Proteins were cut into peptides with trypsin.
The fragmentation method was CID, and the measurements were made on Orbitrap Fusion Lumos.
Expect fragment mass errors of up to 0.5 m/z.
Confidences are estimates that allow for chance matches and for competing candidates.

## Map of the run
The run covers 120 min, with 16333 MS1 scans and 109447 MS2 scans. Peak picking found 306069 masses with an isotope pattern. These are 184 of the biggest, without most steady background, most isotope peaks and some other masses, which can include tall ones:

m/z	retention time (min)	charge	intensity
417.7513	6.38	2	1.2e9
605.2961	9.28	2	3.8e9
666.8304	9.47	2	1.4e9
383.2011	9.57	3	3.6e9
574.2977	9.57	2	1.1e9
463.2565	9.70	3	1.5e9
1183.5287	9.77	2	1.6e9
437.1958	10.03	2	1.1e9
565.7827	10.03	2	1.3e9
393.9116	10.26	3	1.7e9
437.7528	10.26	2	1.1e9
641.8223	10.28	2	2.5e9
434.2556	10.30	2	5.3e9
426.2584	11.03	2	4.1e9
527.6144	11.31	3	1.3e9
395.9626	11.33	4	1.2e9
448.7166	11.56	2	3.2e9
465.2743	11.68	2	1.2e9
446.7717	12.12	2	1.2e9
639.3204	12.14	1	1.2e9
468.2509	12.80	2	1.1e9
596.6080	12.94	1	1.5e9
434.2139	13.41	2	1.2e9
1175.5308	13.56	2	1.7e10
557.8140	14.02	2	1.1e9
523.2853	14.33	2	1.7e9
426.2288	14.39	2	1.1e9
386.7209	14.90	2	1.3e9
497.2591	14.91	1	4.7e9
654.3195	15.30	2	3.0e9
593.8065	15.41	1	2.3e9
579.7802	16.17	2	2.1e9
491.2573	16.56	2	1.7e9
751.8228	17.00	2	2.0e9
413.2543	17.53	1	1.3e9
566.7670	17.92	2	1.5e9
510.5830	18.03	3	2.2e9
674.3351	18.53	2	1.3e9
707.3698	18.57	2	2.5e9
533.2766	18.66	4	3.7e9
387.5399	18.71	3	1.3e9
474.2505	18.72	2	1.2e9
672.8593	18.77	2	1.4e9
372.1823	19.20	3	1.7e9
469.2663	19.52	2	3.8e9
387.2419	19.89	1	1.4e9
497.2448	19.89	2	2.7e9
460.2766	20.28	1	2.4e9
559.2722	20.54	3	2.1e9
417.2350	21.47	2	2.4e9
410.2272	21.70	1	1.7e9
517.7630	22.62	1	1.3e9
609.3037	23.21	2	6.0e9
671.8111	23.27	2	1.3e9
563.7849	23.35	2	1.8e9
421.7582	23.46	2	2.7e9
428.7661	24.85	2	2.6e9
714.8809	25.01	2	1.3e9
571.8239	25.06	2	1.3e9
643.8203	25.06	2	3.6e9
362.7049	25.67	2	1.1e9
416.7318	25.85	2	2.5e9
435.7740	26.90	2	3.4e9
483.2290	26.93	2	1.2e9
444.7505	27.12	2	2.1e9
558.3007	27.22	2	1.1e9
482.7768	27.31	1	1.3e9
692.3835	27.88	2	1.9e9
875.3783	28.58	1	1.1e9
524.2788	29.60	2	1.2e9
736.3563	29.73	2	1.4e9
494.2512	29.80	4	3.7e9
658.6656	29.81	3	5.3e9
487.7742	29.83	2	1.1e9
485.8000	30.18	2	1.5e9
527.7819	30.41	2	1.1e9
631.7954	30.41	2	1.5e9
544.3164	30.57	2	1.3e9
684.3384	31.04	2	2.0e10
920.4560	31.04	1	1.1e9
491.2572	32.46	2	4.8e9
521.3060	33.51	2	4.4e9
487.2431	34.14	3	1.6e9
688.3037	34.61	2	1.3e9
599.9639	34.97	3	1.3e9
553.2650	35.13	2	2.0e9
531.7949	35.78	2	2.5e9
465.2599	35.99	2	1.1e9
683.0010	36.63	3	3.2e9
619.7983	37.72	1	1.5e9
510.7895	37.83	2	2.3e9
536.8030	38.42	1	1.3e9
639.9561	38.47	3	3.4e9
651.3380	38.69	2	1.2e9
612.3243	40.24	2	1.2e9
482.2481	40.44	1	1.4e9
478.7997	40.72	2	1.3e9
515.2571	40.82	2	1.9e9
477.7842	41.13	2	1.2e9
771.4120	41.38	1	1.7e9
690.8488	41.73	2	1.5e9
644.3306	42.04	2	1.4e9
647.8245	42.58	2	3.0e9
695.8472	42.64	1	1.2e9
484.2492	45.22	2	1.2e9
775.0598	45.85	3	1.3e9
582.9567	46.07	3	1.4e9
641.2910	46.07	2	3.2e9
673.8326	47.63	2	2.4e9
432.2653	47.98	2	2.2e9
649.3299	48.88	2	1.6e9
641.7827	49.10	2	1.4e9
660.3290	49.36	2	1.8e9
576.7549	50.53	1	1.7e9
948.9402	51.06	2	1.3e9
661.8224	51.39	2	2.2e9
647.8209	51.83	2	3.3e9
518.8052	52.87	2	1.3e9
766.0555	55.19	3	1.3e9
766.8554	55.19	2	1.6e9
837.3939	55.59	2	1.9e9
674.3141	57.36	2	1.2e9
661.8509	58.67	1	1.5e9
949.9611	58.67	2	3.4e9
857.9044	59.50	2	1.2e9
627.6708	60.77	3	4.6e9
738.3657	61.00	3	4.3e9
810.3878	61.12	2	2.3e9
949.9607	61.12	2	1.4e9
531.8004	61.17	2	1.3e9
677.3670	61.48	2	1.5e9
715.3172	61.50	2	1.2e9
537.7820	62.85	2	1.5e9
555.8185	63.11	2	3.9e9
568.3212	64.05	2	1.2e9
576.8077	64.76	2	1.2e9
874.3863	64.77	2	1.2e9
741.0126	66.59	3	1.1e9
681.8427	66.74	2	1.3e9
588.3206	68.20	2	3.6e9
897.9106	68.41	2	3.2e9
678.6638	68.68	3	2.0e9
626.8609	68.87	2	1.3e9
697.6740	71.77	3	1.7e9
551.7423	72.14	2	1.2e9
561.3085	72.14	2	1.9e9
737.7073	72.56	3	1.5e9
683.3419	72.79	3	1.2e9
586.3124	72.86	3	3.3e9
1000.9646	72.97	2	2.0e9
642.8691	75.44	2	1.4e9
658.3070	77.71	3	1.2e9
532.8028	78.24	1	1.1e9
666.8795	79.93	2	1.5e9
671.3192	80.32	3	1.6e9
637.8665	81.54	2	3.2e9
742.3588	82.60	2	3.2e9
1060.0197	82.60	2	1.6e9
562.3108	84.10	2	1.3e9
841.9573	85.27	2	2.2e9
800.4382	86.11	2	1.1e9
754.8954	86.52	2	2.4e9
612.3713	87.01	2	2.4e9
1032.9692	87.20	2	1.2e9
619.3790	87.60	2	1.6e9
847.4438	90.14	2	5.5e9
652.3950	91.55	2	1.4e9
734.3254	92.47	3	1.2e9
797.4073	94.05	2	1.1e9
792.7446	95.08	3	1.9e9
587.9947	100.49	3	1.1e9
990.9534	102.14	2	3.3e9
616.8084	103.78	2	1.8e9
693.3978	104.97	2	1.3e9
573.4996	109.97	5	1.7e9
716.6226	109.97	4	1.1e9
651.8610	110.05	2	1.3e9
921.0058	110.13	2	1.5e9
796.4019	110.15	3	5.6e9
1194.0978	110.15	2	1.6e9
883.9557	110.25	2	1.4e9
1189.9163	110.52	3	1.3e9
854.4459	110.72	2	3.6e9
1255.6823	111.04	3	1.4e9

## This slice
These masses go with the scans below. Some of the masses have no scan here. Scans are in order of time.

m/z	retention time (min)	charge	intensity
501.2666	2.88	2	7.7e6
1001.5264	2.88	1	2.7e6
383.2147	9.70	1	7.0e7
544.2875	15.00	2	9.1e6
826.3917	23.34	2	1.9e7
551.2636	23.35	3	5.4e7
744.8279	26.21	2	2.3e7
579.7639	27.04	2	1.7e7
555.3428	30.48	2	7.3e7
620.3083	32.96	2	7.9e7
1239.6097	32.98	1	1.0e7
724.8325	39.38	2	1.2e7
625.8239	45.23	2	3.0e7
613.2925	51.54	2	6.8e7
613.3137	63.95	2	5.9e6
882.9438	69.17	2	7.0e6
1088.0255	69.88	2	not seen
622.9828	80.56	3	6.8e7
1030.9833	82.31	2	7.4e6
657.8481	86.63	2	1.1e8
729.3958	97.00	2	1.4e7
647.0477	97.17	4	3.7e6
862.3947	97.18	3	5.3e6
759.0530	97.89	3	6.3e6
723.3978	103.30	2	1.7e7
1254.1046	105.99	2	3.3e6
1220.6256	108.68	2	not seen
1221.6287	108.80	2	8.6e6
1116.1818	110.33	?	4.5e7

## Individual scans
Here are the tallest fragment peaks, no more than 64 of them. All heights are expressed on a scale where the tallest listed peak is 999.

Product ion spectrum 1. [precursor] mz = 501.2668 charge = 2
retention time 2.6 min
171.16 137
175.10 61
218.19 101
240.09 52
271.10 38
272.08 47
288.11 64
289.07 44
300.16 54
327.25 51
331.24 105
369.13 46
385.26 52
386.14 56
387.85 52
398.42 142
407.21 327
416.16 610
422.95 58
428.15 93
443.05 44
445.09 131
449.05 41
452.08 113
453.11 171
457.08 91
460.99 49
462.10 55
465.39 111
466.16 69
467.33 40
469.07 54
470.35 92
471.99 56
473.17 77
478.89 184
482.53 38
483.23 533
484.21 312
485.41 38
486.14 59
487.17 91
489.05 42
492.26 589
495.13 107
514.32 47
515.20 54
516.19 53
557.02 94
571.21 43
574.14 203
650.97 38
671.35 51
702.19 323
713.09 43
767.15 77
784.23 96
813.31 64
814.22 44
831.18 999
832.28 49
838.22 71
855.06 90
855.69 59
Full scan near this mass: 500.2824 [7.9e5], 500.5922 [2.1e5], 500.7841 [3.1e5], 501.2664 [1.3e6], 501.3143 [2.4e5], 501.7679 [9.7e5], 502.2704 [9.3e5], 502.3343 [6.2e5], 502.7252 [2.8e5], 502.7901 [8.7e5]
Possible sequences:
- AVEQENLAK - confident
Peak identities:
171.16: b2
218.19: y2
272.08: a3
300.16: b3
331.24: y3
407.21: y7-H2O^2+
416.16: y7^2+
428.15: b4 or y4-NH3
445.09: y4
492.26: parent-H2O^2+
557.02: b5
574.14: y5
702.19: y6
767.15: b7-NH3
784.23: b7
813.31: y7-H2O
831.18: y7
832.28: y7 isotope
838.22: b8-NH3
855.06: b8

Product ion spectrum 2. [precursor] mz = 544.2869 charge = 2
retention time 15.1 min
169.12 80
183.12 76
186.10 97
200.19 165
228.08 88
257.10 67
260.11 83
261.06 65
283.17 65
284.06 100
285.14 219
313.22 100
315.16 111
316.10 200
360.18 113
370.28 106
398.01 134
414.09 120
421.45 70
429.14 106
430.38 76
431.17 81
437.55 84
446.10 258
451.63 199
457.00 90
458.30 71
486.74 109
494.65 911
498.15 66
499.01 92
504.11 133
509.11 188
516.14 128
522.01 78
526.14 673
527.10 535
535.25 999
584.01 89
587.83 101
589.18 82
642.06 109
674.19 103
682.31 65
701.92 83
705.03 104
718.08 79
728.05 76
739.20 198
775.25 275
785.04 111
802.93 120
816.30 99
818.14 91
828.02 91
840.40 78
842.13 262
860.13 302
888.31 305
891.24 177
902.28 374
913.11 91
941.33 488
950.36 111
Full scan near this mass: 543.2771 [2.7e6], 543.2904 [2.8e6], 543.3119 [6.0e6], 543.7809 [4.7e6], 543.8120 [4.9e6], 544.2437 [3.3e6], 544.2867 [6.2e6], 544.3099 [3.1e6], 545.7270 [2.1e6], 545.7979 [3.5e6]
Possible sequences: none found

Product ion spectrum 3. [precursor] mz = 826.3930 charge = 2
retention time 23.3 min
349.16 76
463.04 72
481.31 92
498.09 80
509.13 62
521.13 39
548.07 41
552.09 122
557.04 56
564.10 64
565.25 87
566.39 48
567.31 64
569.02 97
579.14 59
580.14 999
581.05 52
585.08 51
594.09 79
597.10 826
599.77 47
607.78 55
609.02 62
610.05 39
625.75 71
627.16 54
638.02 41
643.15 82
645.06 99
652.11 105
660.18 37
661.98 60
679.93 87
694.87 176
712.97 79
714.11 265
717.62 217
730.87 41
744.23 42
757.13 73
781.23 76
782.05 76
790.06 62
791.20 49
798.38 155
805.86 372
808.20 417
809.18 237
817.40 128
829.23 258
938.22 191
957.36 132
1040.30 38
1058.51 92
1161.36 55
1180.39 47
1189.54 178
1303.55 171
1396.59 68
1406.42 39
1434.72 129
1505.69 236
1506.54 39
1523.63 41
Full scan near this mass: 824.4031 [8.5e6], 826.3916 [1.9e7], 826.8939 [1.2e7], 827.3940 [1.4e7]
Possible sequences:
- VRESLEDQTMNMAK - confident
Peak identities:
349.16: y3
463.04: y4
567.31: b5-H2O
585.08: b5
594.09: y5
714.11: b6
817.40: parent-H2O^2+
829.23: b7
938.22: y8
957.36: b8
1040.30: b9-H2O
1058.51: b9
1180.39: y10
1189.54: b10
1303.55: b11
1396.59: y12
1434.72: b12
1505.69: b13
1506.54: b13 isotope

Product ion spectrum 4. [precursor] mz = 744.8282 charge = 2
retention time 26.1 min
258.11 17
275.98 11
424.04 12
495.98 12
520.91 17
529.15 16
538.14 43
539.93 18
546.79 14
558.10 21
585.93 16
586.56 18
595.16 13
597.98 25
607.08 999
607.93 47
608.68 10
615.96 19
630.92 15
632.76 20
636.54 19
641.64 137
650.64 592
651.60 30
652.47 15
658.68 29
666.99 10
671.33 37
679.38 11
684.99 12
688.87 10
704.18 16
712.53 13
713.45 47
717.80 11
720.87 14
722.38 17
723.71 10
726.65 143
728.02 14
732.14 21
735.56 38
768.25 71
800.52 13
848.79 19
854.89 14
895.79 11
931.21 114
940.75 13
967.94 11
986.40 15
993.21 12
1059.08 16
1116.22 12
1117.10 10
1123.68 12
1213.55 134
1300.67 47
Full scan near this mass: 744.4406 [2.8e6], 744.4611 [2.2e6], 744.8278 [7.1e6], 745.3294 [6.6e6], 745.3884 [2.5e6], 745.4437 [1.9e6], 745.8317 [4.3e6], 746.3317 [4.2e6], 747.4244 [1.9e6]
Possible sequences:
- STSPGQYTEDFEK - confident
Peak identities:
538.14: y4
558.10: b6
607.08: y10^2+
641.64: y11-H2O^2+
650.64: y11^2+
735.56: parent-H2O^2+
768.25: y6
931.21: y7
1213.55: y10 or b11
1300.67: y11

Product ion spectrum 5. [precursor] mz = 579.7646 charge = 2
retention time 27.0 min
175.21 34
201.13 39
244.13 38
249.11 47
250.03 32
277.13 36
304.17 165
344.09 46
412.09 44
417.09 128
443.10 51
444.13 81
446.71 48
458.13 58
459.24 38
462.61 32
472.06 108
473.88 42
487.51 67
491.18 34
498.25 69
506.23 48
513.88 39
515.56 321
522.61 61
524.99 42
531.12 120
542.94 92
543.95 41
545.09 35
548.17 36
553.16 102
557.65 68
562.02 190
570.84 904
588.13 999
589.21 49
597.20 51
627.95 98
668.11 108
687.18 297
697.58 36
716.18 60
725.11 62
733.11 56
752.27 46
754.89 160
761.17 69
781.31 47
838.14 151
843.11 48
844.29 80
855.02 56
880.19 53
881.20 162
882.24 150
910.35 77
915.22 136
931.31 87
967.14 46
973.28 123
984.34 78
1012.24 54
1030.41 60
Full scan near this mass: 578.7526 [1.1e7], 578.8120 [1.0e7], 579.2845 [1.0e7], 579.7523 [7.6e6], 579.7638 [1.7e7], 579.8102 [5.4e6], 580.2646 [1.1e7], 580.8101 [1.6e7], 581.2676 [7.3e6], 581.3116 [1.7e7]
Possible sequences:
- GADC[Nethylmaleimide]VGNIER - confident
Peak identities:
244.13: b3
304.17: y2
417.09: y3
444.13: a4
472.06: b4
515.56: y8^2+
531.12: y4
553.16: b5-H2O
570.84: parent-H2O^2+
588.13: y5
589.21: y5 isotope
627.95: b6
687.18: y6
725.11: b7-NH3
838.14: b8-NH3
915.22: y7
967.14: b9-NH3
984.34: b9
1012.24: y8-H2O
1030.41: y8

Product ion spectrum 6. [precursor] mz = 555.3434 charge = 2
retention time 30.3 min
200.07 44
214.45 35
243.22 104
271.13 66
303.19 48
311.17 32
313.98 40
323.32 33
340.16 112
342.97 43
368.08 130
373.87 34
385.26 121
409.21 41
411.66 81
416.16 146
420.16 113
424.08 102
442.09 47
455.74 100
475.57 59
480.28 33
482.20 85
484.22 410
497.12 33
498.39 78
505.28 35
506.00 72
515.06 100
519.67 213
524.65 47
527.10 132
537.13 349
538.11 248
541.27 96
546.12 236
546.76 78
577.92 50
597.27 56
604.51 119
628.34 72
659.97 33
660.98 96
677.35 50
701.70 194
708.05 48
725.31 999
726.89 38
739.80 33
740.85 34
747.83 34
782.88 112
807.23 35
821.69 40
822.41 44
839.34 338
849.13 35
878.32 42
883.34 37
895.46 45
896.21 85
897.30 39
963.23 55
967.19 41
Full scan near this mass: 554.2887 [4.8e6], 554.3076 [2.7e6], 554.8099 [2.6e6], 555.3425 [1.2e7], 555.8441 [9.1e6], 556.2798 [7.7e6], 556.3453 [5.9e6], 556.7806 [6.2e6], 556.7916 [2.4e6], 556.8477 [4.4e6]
Possible sequences:
- AAGANPIVLRK - confident
Peak identities:
200.07: b3
271.13: b4
303.19: y2
368.08: b5-NH3
385.26: b5
416.16: y3
420.16: y7^2+
455.74: y8^2+
482.20: b6 or b10^2+
484.22: y9^2+
497.12: y4-H2O
515.06: y4
519.67: y10^2+
546.12: parent-H2O^2+
628.34: y5
677.35: b8-NH3
725.31: y6
807.23: b9
822.41: y7-NH3
839.34: y7

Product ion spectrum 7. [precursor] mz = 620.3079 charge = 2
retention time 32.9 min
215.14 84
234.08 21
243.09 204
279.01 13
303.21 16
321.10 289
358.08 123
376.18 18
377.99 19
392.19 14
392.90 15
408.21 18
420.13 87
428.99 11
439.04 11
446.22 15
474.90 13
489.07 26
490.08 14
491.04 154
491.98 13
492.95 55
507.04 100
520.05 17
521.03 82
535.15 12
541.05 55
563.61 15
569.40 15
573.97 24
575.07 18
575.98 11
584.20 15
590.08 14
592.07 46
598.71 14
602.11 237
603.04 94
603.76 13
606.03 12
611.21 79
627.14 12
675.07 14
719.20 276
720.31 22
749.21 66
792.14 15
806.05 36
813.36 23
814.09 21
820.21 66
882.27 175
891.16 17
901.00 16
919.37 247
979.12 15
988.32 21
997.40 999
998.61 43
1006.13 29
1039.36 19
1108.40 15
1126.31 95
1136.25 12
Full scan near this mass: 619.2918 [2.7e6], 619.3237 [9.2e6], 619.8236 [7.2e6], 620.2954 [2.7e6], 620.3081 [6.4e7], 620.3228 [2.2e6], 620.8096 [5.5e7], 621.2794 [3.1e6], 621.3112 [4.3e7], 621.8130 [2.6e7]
Possible sequences:
- IEDYVEAVSSK - confident
Peak identities:
215.14: a2
234.08: y2
243.09: b2
321.10: y3
358.08: b3
420.13: y4
491.04: y5
491.98: y5 isotope
492.95: a4
521.03: b4
592.07: a5
602.11: b5-H2O or y6-H2O
611.21: parent-H2O^2+
719.20: y7
720.31: y7 isotope
749.21: b6
820.21: b7
882.27: y8
919.37: b8
988.32: b9-H2O
997.40: y9
1006.13: b9
1126.31: y10

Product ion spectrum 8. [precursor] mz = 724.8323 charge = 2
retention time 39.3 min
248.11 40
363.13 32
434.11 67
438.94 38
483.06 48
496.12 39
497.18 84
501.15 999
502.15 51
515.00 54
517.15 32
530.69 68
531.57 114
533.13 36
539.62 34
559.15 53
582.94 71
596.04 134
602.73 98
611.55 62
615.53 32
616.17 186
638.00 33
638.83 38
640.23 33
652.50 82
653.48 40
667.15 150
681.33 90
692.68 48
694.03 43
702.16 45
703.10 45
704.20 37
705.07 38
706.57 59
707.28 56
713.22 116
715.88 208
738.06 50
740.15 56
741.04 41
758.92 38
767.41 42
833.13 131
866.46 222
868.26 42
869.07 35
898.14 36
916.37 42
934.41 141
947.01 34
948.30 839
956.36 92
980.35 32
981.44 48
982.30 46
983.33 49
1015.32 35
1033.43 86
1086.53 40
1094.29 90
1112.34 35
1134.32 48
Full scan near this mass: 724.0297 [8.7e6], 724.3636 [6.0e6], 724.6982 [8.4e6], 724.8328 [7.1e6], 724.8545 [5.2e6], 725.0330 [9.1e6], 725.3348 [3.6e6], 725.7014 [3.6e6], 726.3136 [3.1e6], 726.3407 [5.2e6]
Possible sequences:
- PEQC[Nethylmaleimide]HIDPATGR - confident
Peak identities:
483.06: y5-H2O
501.15: y5
502.15: y5 isotope
602.73: y10-H2O^2+
616.17: y6
667.15: y11-H2O^2+
702.16: b5-H2O
715.88: parent-H2O^2+
833.13: b6
866.46: y8
948.30: b7
1094.29: y9

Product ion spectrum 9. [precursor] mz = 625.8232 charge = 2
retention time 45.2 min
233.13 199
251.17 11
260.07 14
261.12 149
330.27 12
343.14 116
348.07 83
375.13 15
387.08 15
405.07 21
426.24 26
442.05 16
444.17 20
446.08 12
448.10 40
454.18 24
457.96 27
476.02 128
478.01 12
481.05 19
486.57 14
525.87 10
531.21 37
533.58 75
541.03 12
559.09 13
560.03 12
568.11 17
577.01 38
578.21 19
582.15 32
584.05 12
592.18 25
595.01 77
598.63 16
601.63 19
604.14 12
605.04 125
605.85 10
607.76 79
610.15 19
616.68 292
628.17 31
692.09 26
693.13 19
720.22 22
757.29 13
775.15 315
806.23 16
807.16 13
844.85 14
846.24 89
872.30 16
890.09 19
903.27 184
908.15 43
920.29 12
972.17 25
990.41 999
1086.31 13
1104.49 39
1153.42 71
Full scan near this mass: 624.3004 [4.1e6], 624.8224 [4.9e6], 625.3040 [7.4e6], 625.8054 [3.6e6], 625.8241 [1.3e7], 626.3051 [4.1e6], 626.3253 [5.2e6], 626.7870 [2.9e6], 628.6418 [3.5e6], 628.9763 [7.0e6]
Possible sequences:
- PYSGAFPSTPVK - confident
Peak identities:
233.13: a2
261.12: b2
343.14: y3
348.07: b3
405.07: b4
426.24: y4-H2O
444.17: y4
448.10: a5
457.96: b5-H2O
476.02: b5
531.21: y5
605.04: b6-H2O
605.85: b6-H2O isotope
616.68: parent-H2O^2+
628.17: y6
692.09: a7
720.22: b7
775.15: y7
846.24: y8
903.27: y9
908.15: b9
990.41: y10
1104.49: b11
1153.42: y11

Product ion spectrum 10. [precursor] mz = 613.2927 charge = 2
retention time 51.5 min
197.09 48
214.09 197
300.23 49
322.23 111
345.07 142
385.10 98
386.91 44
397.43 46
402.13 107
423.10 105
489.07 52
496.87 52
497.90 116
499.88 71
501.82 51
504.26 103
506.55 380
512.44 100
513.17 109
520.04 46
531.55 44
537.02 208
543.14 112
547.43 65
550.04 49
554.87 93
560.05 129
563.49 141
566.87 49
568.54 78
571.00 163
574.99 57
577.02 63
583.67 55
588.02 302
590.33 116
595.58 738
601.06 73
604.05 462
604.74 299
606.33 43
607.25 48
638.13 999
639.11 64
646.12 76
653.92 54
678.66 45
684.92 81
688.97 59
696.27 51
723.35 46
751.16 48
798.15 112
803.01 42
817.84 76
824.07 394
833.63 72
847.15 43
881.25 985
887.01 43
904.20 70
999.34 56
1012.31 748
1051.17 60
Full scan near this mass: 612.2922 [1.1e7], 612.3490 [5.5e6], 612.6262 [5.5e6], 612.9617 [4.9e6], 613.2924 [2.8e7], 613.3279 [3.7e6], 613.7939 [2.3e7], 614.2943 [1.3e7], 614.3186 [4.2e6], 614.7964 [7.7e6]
Possible sequences:
- VNMGWTNTFR - confident
Peak identities:
197.09: b2-NH3
214.09: b2
322.23: y2
345.07: b3
385.10: b4-NH3
402.13: b4
423.10: y3
506.55: y8^2+
520.04: y4-NH3
537.02: y4
560.05: a5
563.49: y9^2+
571.00: b5-NH3
588.02: b5
604.05: parent-H2O^2+
638.13: y5
639.11: y5 isotope
688.97: b6
803.01: b7
824.07: y6
881.25: y7
904.20: b8
1012.31: y8
1051.17: b9

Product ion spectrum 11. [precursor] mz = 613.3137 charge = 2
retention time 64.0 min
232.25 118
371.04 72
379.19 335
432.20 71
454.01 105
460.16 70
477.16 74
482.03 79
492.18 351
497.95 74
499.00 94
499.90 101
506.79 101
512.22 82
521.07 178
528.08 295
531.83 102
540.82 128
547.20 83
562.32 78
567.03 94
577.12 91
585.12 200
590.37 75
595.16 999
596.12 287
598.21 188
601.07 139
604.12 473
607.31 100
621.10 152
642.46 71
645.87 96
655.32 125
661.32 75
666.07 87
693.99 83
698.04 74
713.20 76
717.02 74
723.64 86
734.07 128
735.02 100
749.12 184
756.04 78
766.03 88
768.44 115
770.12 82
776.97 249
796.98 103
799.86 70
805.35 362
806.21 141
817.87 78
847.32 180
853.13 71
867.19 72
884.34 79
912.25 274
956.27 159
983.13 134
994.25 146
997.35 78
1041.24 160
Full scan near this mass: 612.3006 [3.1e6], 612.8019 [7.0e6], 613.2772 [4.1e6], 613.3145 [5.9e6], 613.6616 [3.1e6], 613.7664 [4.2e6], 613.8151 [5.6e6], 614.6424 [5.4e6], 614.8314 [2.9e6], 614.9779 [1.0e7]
Possible sequences:
- ALEYQEIFGR - confident
Peak identities:
379.19: y3
477.16: b4
492.18: y4
521.07: y8^2+
604.12: parent-H2O^2+
621.10: y5
717.02: b6-NH3
734.07: b6
749.12: y6
847.32: b7
912.25: y7
994.25: b8
1041.24: y8

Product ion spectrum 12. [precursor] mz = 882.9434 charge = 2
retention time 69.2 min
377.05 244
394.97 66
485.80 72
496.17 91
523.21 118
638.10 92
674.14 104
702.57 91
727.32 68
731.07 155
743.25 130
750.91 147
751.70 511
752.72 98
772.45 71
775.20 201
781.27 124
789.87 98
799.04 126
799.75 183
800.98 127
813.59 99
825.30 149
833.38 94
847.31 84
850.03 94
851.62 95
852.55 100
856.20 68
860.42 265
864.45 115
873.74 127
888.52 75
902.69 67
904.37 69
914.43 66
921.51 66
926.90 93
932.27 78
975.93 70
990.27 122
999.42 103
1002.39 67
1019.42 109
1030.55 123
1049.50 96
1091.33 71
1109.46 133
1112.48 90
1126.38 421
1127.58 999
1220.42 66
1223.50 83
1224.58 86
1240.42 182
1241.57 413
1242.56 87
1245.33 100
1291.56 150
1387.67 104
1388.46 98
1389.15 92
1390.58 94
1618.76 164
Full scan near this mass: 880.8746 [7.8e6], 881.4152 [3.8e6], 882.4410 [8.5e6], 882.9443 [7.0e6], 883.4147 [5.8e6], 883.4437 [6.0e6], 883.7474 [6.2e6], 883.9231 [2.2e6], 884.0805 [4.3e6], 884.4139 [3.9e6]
Possible sequences:
- YVNFNPTEYLGYRK as its M+1 isotope - confident
Peak identities:
377.05: b3
496.17: a4
523.21: y4
638.10: b5
751.70: y12^2+
781.27: y6-H2O
1109.46: y9-NH3
1126.38: y9
1223.50: b10-H2O or y10-NH3
1224.58: b10-NH3
1240.42: y10
1241.57: b10
1242.56: b10 isotope
1387.67: y11

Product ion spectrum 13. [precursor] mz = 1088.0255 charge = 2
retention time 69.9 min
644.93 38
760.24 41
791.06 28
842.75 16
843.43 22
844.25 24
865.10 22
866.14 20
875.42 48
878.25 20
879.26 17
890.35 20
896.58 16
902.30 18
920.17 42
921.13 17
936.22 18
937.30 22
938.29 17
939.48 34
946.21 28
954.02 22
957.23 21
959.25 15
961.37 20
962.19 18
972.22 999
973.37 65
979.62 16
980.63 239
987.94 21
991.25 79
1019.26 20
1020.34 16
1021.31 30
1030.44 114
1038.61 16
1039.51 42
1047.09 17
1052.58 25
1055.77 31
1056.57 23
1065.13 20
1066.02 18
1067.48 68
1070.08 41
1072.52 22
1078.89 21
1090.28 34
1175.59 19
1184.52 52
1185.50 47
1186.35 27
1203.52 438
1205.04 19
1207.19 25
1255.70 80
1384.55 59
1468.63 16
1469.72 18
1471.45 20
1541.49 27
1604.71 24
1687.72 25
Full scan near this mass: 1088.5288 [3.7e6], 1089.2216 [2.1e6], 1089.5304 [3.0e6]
Possible sequences:
- ALEEQGYEAVIPDDQLQEK - confident
Peak identities:
760.24: y6
791.06: b7
875.42: y7
920.17: b8
921.13: b8 isotope
972.22: y8
991.25: b9
1052.58: y18^2+
1067.48: y9-H2O
1078.89: parent-H2O^2+
1090.28: b10
1184.52: y10
1203.52: b11
1255.70: y11
1384.55: y12
1604.71: y14

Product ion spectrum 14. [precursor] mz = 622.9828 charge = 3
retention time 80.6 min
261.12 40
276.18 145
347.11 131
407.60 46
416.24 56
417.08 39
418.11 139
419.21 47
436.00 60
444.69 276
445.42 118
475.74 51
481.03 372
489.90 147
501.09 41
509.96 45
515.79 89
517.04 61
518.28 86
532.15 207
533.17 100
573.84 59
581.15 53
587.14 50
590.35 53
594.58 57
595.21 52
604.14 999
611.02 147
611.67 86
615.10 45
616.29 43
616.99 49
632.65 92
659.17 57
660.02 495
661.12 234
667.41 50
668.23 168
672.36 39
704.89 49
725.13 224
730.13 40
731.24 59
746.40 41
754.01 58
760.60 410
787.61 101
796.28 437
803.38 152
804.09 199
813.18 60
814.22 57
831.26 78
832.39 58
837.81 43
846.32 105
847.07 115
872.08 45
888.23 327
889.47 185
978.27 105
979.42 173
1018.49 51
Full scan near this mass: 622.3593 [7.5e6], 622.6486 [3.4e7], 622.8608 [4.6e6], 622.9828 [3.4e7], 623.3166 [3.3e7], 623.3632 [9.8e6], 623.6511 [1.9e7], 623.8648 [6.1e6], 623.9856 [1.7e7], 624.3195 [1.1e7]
Possible sequences:
- RLFVVDTFC[Nethylmaleimide]GANAATR as its M+1 isotope - confident
Peak identities:
276.18: y2
347.11: y3
418.11: y4
419.21: y4 isotope
444.69: y8^2+
481.03: b8-H2O^2+ or b8-NH3^2+
489.90: b8^2+
518.28: y9^2+
532.15: y5
533.17: y5 isotope
604.14: b9^2+
632.65: b10^2+
660.02: y7
661.12: y7 isotope
668.23: b11^2+
725.13: y13^2+ or b12^2+
760.60: b13^2+
796.28: b14^2+
803.38: a7
831.26: b7
846.32: b15^2+ or y15-H2O^2+
888.23: y8
978.27: b8

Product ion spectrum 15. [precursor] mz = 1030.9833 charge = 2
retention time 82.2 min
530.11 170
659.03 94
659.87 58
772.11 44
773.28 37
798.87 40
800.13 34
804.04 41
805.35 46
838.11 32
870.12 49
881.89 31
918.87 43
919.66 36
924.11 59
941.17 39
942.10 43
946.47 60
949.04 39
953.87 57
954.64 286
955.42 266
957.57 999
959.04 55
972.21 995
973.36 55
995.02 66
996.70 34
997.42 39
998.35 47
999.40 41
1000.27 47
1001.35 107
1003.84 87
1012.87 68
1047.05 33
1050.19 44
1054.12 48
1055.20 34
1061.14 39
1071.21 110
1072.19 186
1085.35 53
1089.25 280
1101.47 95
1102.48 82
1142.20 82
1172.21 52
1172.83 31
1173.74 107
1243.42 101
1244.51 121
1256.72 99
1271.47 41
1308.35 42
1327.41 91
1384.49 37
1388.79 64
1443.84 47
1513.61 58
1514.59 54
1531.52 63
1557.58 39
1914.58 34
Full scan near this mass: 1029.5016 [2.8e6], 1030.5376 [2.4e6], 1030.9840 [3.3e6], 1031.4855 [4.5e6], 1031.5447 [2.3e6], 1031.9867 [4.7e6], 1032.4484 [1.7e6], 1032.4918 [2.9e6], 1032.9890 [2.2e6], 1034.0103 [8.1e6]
Possible sequences:
- LTDEFQANGIPASGIC[Nethylmaleimide]DGK - confident
Peak identities:
530.11: y4-NH3
804.04: y7
805.35: b7
972.21: y9
973.36: y9 isotope
1071.21: b10-H2O
1072.19: b10-NH3
1085.35: y10
1089.25: b10
1142.20: y11
1327.41: y13
1384.49: b14-NH3
1914.58: b18

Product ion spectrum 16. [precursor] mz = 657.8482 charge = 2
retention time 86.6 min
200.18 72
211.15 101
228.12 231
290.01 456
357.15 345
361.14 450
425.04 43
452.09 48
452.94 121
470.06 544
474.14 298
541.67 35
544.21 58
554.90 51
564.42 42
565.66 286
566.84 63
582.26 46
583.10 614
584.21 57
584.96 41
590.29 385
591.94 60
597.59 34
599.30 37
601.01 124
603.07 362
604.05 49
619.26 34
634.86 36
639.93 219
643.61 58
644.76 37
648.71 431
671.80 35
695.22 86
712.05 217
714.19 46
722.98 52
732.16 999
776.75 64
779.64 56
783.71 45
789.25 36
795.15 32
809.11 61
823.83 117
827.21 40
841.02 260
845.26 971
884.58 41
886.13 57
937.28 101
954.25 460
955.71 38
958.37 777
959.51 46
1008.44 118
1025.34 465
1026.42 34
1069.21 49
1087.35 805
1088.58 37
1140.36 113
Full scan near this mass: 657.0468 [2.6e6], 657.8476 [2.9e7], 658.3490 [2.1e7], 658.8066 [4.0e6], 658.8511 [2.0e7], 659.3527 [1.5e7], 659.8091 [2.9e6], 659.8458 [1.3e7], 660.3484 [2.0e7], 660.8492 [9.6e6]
Possible sequences:
- NLELIEEIADR - confident
Peak identities:
211.15: b2-NH3
228.12: b2
290.01: y2
357.15: b3
361.14: y3
452.09: b4-H2O
452.94: b4-NH3
470.06: b4
474.14: y4
544.21: y9^2+
583.10: b5
584.21: b5 isotope
601.01: y10^2+
603.07: y5
604.05: y5 isotope
648.71: parent-H2O^2+
695.22: b6-NH3
712.05: b6
714.19: y6-H2O
732.16: y6
827.21: y7-H2O
841.02: b7
845.26: y7
937.28: b8-NH3
954.25: b8
958.37: y8
959.51: y8 isotope
1008.44: b9-NH3
1025.34: b9
1026.42: b9 isotope
1087.35: y9
1140.36: b10

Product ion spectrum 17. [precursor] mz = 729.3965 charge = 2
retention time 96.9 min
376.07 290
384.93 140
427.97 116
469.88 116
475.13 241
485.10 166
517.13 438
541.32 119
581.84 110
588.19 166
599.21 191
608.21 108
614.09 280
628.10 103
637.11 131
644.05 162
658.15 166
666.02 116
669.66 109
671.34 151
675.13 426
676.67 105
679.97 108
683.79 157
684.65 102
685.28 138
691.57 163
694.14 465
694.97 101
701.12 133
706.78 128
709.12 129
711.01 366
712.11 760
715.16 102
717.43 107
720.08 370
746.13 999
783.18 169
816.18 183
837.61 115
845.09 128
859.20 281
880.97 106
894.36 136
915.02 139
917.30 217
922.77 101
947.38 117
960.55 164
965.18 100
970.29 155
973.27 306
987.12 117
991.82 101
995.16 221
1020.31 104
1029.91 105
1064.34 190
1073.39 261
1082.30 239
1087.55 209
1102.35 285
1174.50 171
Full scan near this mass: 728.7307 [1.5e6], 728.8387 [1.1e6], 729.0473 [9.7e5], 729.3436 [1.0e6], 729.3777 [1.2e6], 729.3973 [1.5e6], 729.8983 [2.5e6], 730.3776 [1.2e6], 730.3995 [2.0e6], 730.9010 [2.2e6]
Possible sequences:
- ELIENIASLVNDK - confident
Peak identities:
376.07: y3
475.13: y4
485.10: b4
588.19: y5
599.21: b5
608.21: y11^2+
658.15: y6-NH3
675.13: y6
694.14: b6-H2O
694.97: b6-H2O isotope
712.11: b6
720.08: parent-H2O^2+
746.13: y7
783.18: b7
859.20: y8
973.27: y9
1064.34: b10-H2O
1082.30: b10
1102.35: y10

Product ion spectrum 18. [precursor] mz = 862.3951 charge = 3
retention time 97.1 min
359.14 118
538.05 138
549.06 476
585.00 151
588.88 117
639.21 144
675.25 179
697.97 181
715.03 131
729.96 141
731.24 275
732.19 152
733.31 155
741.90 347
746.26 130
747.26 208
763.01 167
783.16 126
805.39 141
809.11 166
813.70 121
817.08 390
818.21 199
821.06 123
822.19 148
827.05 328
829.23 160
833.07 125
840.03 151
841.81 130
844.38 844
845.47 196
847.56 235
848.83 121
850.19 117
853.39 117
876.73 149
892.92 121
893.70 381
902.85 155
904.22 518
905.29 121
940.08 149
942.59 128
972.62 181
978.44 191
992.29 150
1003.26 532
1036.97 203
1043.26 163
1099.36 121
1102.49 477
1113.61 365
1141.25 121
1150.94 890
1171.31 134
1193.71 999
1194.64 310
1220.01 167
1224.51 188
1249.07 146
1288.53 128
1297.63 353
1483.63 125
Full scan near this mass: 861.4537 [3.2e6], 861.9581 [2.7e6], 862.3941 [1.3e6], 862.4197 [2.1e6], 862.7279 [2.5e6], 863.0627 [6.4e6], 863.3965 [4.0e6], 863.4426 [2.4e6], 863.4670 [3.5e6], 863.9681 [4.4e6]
Possible sequences:
- HFC[Nethylmaleimide]GGSLINDQWVVSAAHC[Nethylmaleimide]YK - confident
Peak identities:
538.05: y3
549.06: y13^3+
585.00: b10^2+
675.25: y4
733.31: b12-H2O^2+
741.90: b12^2+
746.26: y5
809.11: b7-H2O
813.70: b20^3+
817.08: y6
818.21: y6 isotope
827.05: b7
904.22: y7
905.29: y7 isotope
940.08: b8
1003.26: y8
1036.97: y18^2+
1102.49: y9
1150.94: y19^2+
1220.01: b20^2+
1224.51: y20^2+
1288.53: y10
1297.63: b11
1483.63: b12

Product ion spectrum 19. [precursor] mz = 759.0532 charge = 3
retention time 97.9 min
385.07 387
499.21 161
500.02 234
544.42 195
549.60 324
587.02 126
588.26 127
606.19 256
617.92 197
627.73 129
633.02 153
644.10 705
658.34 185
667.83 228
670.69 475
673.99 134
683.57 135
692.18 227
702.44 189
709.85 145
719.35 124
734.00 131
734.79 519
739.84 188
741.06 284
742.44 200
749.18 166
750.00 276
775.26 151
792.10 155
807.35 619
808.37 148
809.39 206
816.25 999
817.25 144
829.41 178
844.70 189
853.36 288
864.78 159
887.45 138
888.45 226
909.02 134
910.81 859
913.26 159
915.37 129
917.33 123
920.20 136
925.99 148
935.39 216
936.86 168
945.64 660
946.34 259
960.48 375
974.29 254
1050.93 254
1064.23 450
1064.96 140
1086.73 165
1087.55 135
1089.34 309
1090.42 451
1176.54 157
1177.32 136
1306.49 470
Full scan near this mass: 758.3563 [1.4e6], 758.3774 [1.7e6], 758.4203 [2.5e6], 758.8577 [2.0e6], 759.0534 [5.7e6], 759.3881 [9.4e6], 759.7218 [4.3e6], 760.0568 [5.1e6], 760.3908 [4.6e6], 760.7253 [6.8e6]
Possible sequences:
- RLGNAVDPFGAIEQYGSDPLR - confident
Peak identities:
385.07: y3
500.02: y4
549.60: b11^2+
587.02: y5
606.19: b12^2+
644.10: y6
670.69: b13^2+
734.79: b14^2+
775.26: y14^2+
807.35: y7
808.37: y7 isotope
816.25: b15^2+
844.70: b16^2+
888.45: b17^2+
935.39: y8
936.86: b18-H2O^2+
945.64: b18^2+
1050.93: b20^2+ or y20-H2O^2+
1064.23: y9

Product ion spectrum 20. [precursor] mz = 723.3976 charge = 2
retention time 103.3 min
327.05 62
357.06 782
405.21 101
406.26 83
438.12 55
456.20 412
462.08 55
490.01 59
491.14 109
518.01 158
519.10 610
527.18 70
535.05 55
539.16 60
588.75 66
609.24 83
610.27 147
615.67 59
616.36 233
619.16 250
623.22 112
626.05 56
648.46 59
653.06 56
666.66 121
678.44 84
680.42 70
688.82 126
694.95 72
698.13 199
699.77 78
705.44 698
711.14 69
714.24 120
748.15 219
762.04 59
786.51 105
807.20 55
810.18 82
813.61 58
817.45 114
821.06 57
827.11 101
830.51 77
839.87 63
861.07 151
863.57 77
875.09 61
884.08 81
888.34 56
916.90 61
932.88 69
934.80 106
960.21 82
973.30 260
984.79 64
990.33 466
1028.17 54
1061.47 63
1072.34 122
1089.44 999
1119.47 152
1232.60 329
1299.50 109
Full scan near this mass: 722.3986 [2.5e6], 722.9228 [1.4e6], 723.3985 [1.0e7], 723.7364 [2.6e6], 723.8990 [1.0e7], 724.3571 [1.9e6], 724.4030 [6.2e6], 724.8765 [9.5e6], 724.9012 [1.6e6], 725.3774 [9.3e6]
Possible sequences:
- NVLEELEYVPLK - confident
Peak identities:
327.05: b3
357.06: y3
456.20: y4
619.16: y5
666.66: y11^2+
698.13: b6
714.24: parent-H2O^2+
748.15: y6
810.18: b7-NH3
827.11: b7
973.30: b8-NH3 or y8-NH3
990.33: y8
1061.47: a9
1072.34: b9-NH3
1089.44: b9
1119.47: y9
1232.60: y10
1299.50: b11

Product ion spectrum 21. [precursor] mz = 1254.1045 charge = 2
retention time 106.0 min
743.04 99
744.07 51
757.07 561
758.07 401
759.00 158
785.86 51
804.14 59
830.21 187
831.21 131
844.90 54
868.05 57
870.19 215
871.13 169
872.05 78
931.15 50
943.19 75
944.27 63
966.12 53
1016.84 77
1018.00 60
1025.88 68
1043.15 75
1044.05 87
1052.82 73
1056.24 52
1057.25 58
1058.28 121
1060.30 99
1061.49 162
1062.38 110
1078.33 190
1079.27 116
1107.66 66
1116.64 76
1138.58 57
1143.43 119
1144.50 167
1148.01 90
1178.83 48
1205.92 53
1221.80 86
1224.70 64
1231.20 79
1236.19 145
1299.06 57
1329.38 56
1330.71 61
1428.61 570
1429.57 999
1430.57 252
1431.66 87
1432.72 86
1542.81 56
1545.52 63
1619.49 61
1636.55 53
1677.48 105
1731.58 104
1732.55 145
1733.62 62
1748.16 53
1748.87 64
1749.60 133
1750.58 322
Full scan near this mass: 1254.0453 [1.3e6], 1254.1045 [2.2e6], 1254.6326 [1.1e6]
Possible sequences:
- IYTNC[Nethylmaleimide]MNLPPQYISPEGVVDK as its M+1 isotope - possible
Peak identities:
743.04: y7
744.07: y7 isotope
830.21: y8
943.19: y9
1060.30: b8-H2O
1061.49: b8-NH3
1062.38: b8-NH3 isotope
1078.33: b8
1079.27: b8 isotope
1428.61: y13
1545.52: b12-H2O

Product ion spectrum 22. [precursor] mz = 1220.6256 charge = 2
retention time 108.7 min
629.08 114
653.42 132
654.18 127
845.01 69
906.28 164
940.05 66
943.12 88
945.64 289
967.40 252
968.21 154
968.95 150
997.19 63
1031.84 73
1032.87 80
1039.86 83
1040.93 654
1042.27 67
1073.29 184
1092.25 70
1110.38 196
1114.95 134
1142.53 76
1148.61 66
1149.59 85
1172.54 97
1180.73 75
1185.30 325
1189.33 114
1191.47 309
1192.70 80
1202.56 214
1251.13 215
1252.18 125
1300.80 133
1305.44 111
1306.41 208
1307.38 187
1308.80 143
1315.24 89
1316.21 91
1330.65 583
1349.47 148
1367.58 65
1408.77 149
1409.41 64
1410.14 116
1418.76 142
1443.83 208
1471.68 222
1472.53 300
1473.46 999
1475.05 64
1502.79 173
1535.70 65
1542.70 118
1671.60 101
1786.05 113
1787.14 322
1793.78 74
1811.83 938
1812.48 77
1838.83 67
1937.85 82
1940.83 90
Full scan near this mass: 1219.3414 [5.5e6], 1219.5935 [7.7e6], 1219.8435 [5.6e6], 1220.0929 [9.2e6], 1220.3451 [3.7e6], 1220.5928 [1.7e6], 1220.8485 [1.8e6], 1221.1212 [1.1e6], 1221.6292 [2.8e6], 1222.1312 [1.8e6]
Possible sequences:
- VGDEVEPGDVIGTVQETIVVEQK - confident
Peak identities:
629.08: b6
945.64: y8
997.19: b10
1073.29: y9
1092.25: b11-H2O
1110.38: b11
1142.53: y21^2+
1149.59: b12-H2O
1172.54: y10
1330.65: y12
1349.47: b14-H2O
1367.58: b14
1443.83: y13
1542.70: y14
1793.78: y17-H2O
1811.83: y17
1838.83: b18
1937.85: b19
1940.83: y18

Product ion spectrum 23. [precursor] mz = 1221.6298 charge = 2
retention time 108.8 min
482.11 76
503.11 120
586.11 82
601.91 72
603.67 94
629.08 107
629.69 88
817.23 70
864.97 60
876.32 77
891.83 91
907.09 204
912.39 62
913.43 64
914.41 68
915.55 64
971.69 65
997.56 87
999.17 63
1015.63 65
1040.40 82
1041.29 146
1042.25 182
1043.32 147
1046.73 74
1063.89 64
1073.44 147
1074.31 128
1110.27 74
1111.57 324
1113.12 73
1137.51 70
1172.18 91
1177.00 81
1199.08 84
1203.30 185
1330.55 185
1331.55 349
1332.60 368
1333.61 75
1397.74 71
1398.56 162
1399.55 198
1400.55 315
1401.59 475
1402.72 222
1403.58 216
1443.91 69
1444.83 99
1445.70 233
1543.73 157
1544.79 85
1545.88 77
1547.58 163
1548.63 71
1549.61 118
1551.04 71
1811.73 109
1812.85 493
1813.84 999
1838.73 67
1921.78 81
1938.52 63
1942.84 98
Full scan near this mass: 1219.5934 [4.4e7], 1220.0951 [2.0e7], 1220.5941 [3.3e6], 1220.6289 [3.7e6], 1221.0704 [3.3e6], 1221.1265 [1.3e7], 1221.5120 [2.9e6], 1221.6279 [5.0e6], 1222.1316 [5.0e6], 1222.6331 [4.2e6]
Possible sequences:
- VGDEVEPGDVIGTVQETIVVEQK as its M+2 isotope - unlikely
- VGDEVEPGDVIGTVQ[Deamidated]ETIVVEQK as its M+1 isotope - unlikely
- VGDEVEPGDVIGTVQETIVVEQ[Deamidated]K as its M+1 isotope - unlikely
Deamidation and a 13C precursor both add about 1 Da.
Peak identities (first sequence):
482.11: b5-H2O
503.11: y4
629.08: b6
997.56: b10
1073.44: y9
1110.27: b11
1330.55: y12
1443.91: y13
1811.73: y17
1838.73: b18

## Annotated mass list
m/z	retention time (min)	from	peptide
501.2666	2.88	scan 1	AVEQENLAK
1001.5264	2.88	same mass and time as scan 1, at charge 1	AVEQENLAK
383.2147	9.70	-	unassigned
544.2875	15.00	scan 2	unassigned
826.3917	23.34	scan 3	VRESLEDQTMNMAK
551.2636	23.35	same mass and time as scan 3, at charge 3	VRESLEDQTMNMAK
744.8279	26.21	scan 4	STSPGQYTEDFEK
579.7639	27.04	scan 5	GADC[Nethylmaleimide]VGNIER
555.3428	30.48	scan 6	AAGANPIVLRK
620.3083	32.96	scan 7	IEDYVEAVSSK
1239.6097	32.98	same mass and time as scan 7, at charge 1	IEDYVEAVSSK
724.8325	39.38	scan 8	PEQC[Nethylmaleimide]HIDPATGR
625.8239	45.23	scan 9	PYSGAFPSTPVK
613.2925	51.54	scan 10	VNMGWTNTFR
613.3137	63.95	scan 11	ALEYQEIFGR
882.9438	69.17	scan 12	YVNFNPTEYLGYRK as its M+1 isotope
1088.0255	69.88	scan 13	ALEEQGYEAVIPDDQLQEK
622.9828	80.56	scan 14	RLFVVDTFC[Nethylmaleimide]GANAATR as its M+1 isotope
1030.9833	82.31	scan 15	LTDEFQANGIPASGIC[Nethylmaleimide]DGK
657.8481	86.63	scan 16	NLELIEEIADR
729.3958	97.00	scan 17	ELIENIASLVNDK
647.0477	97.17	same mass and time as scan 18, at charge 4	HFC[Nethylmaleimide]GGSLINDQWVVSAAHC[Nethylmaleimide]YK
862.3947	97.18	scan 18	HFC[Nethylmaleimide]GGSLINDQWVVSAAHC[Nethylmaleimide]YK
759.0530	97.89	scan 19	RLGNAVDPFGAIEQYGSDPLR
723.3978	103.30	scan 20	NVLEELEYVPLK
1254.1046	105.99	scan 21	IYTNC[Nethylmaleimide]MNLPPQYISPEGVVDK as its M+1 isotope (uncertain)
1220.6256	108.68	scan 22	VGDEVEPGDVIGTVQETIVVEQK
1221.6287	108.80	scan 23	VGDEVEPGDVIGTVQETIVVEQK as its M+2 isotope (only a guess)
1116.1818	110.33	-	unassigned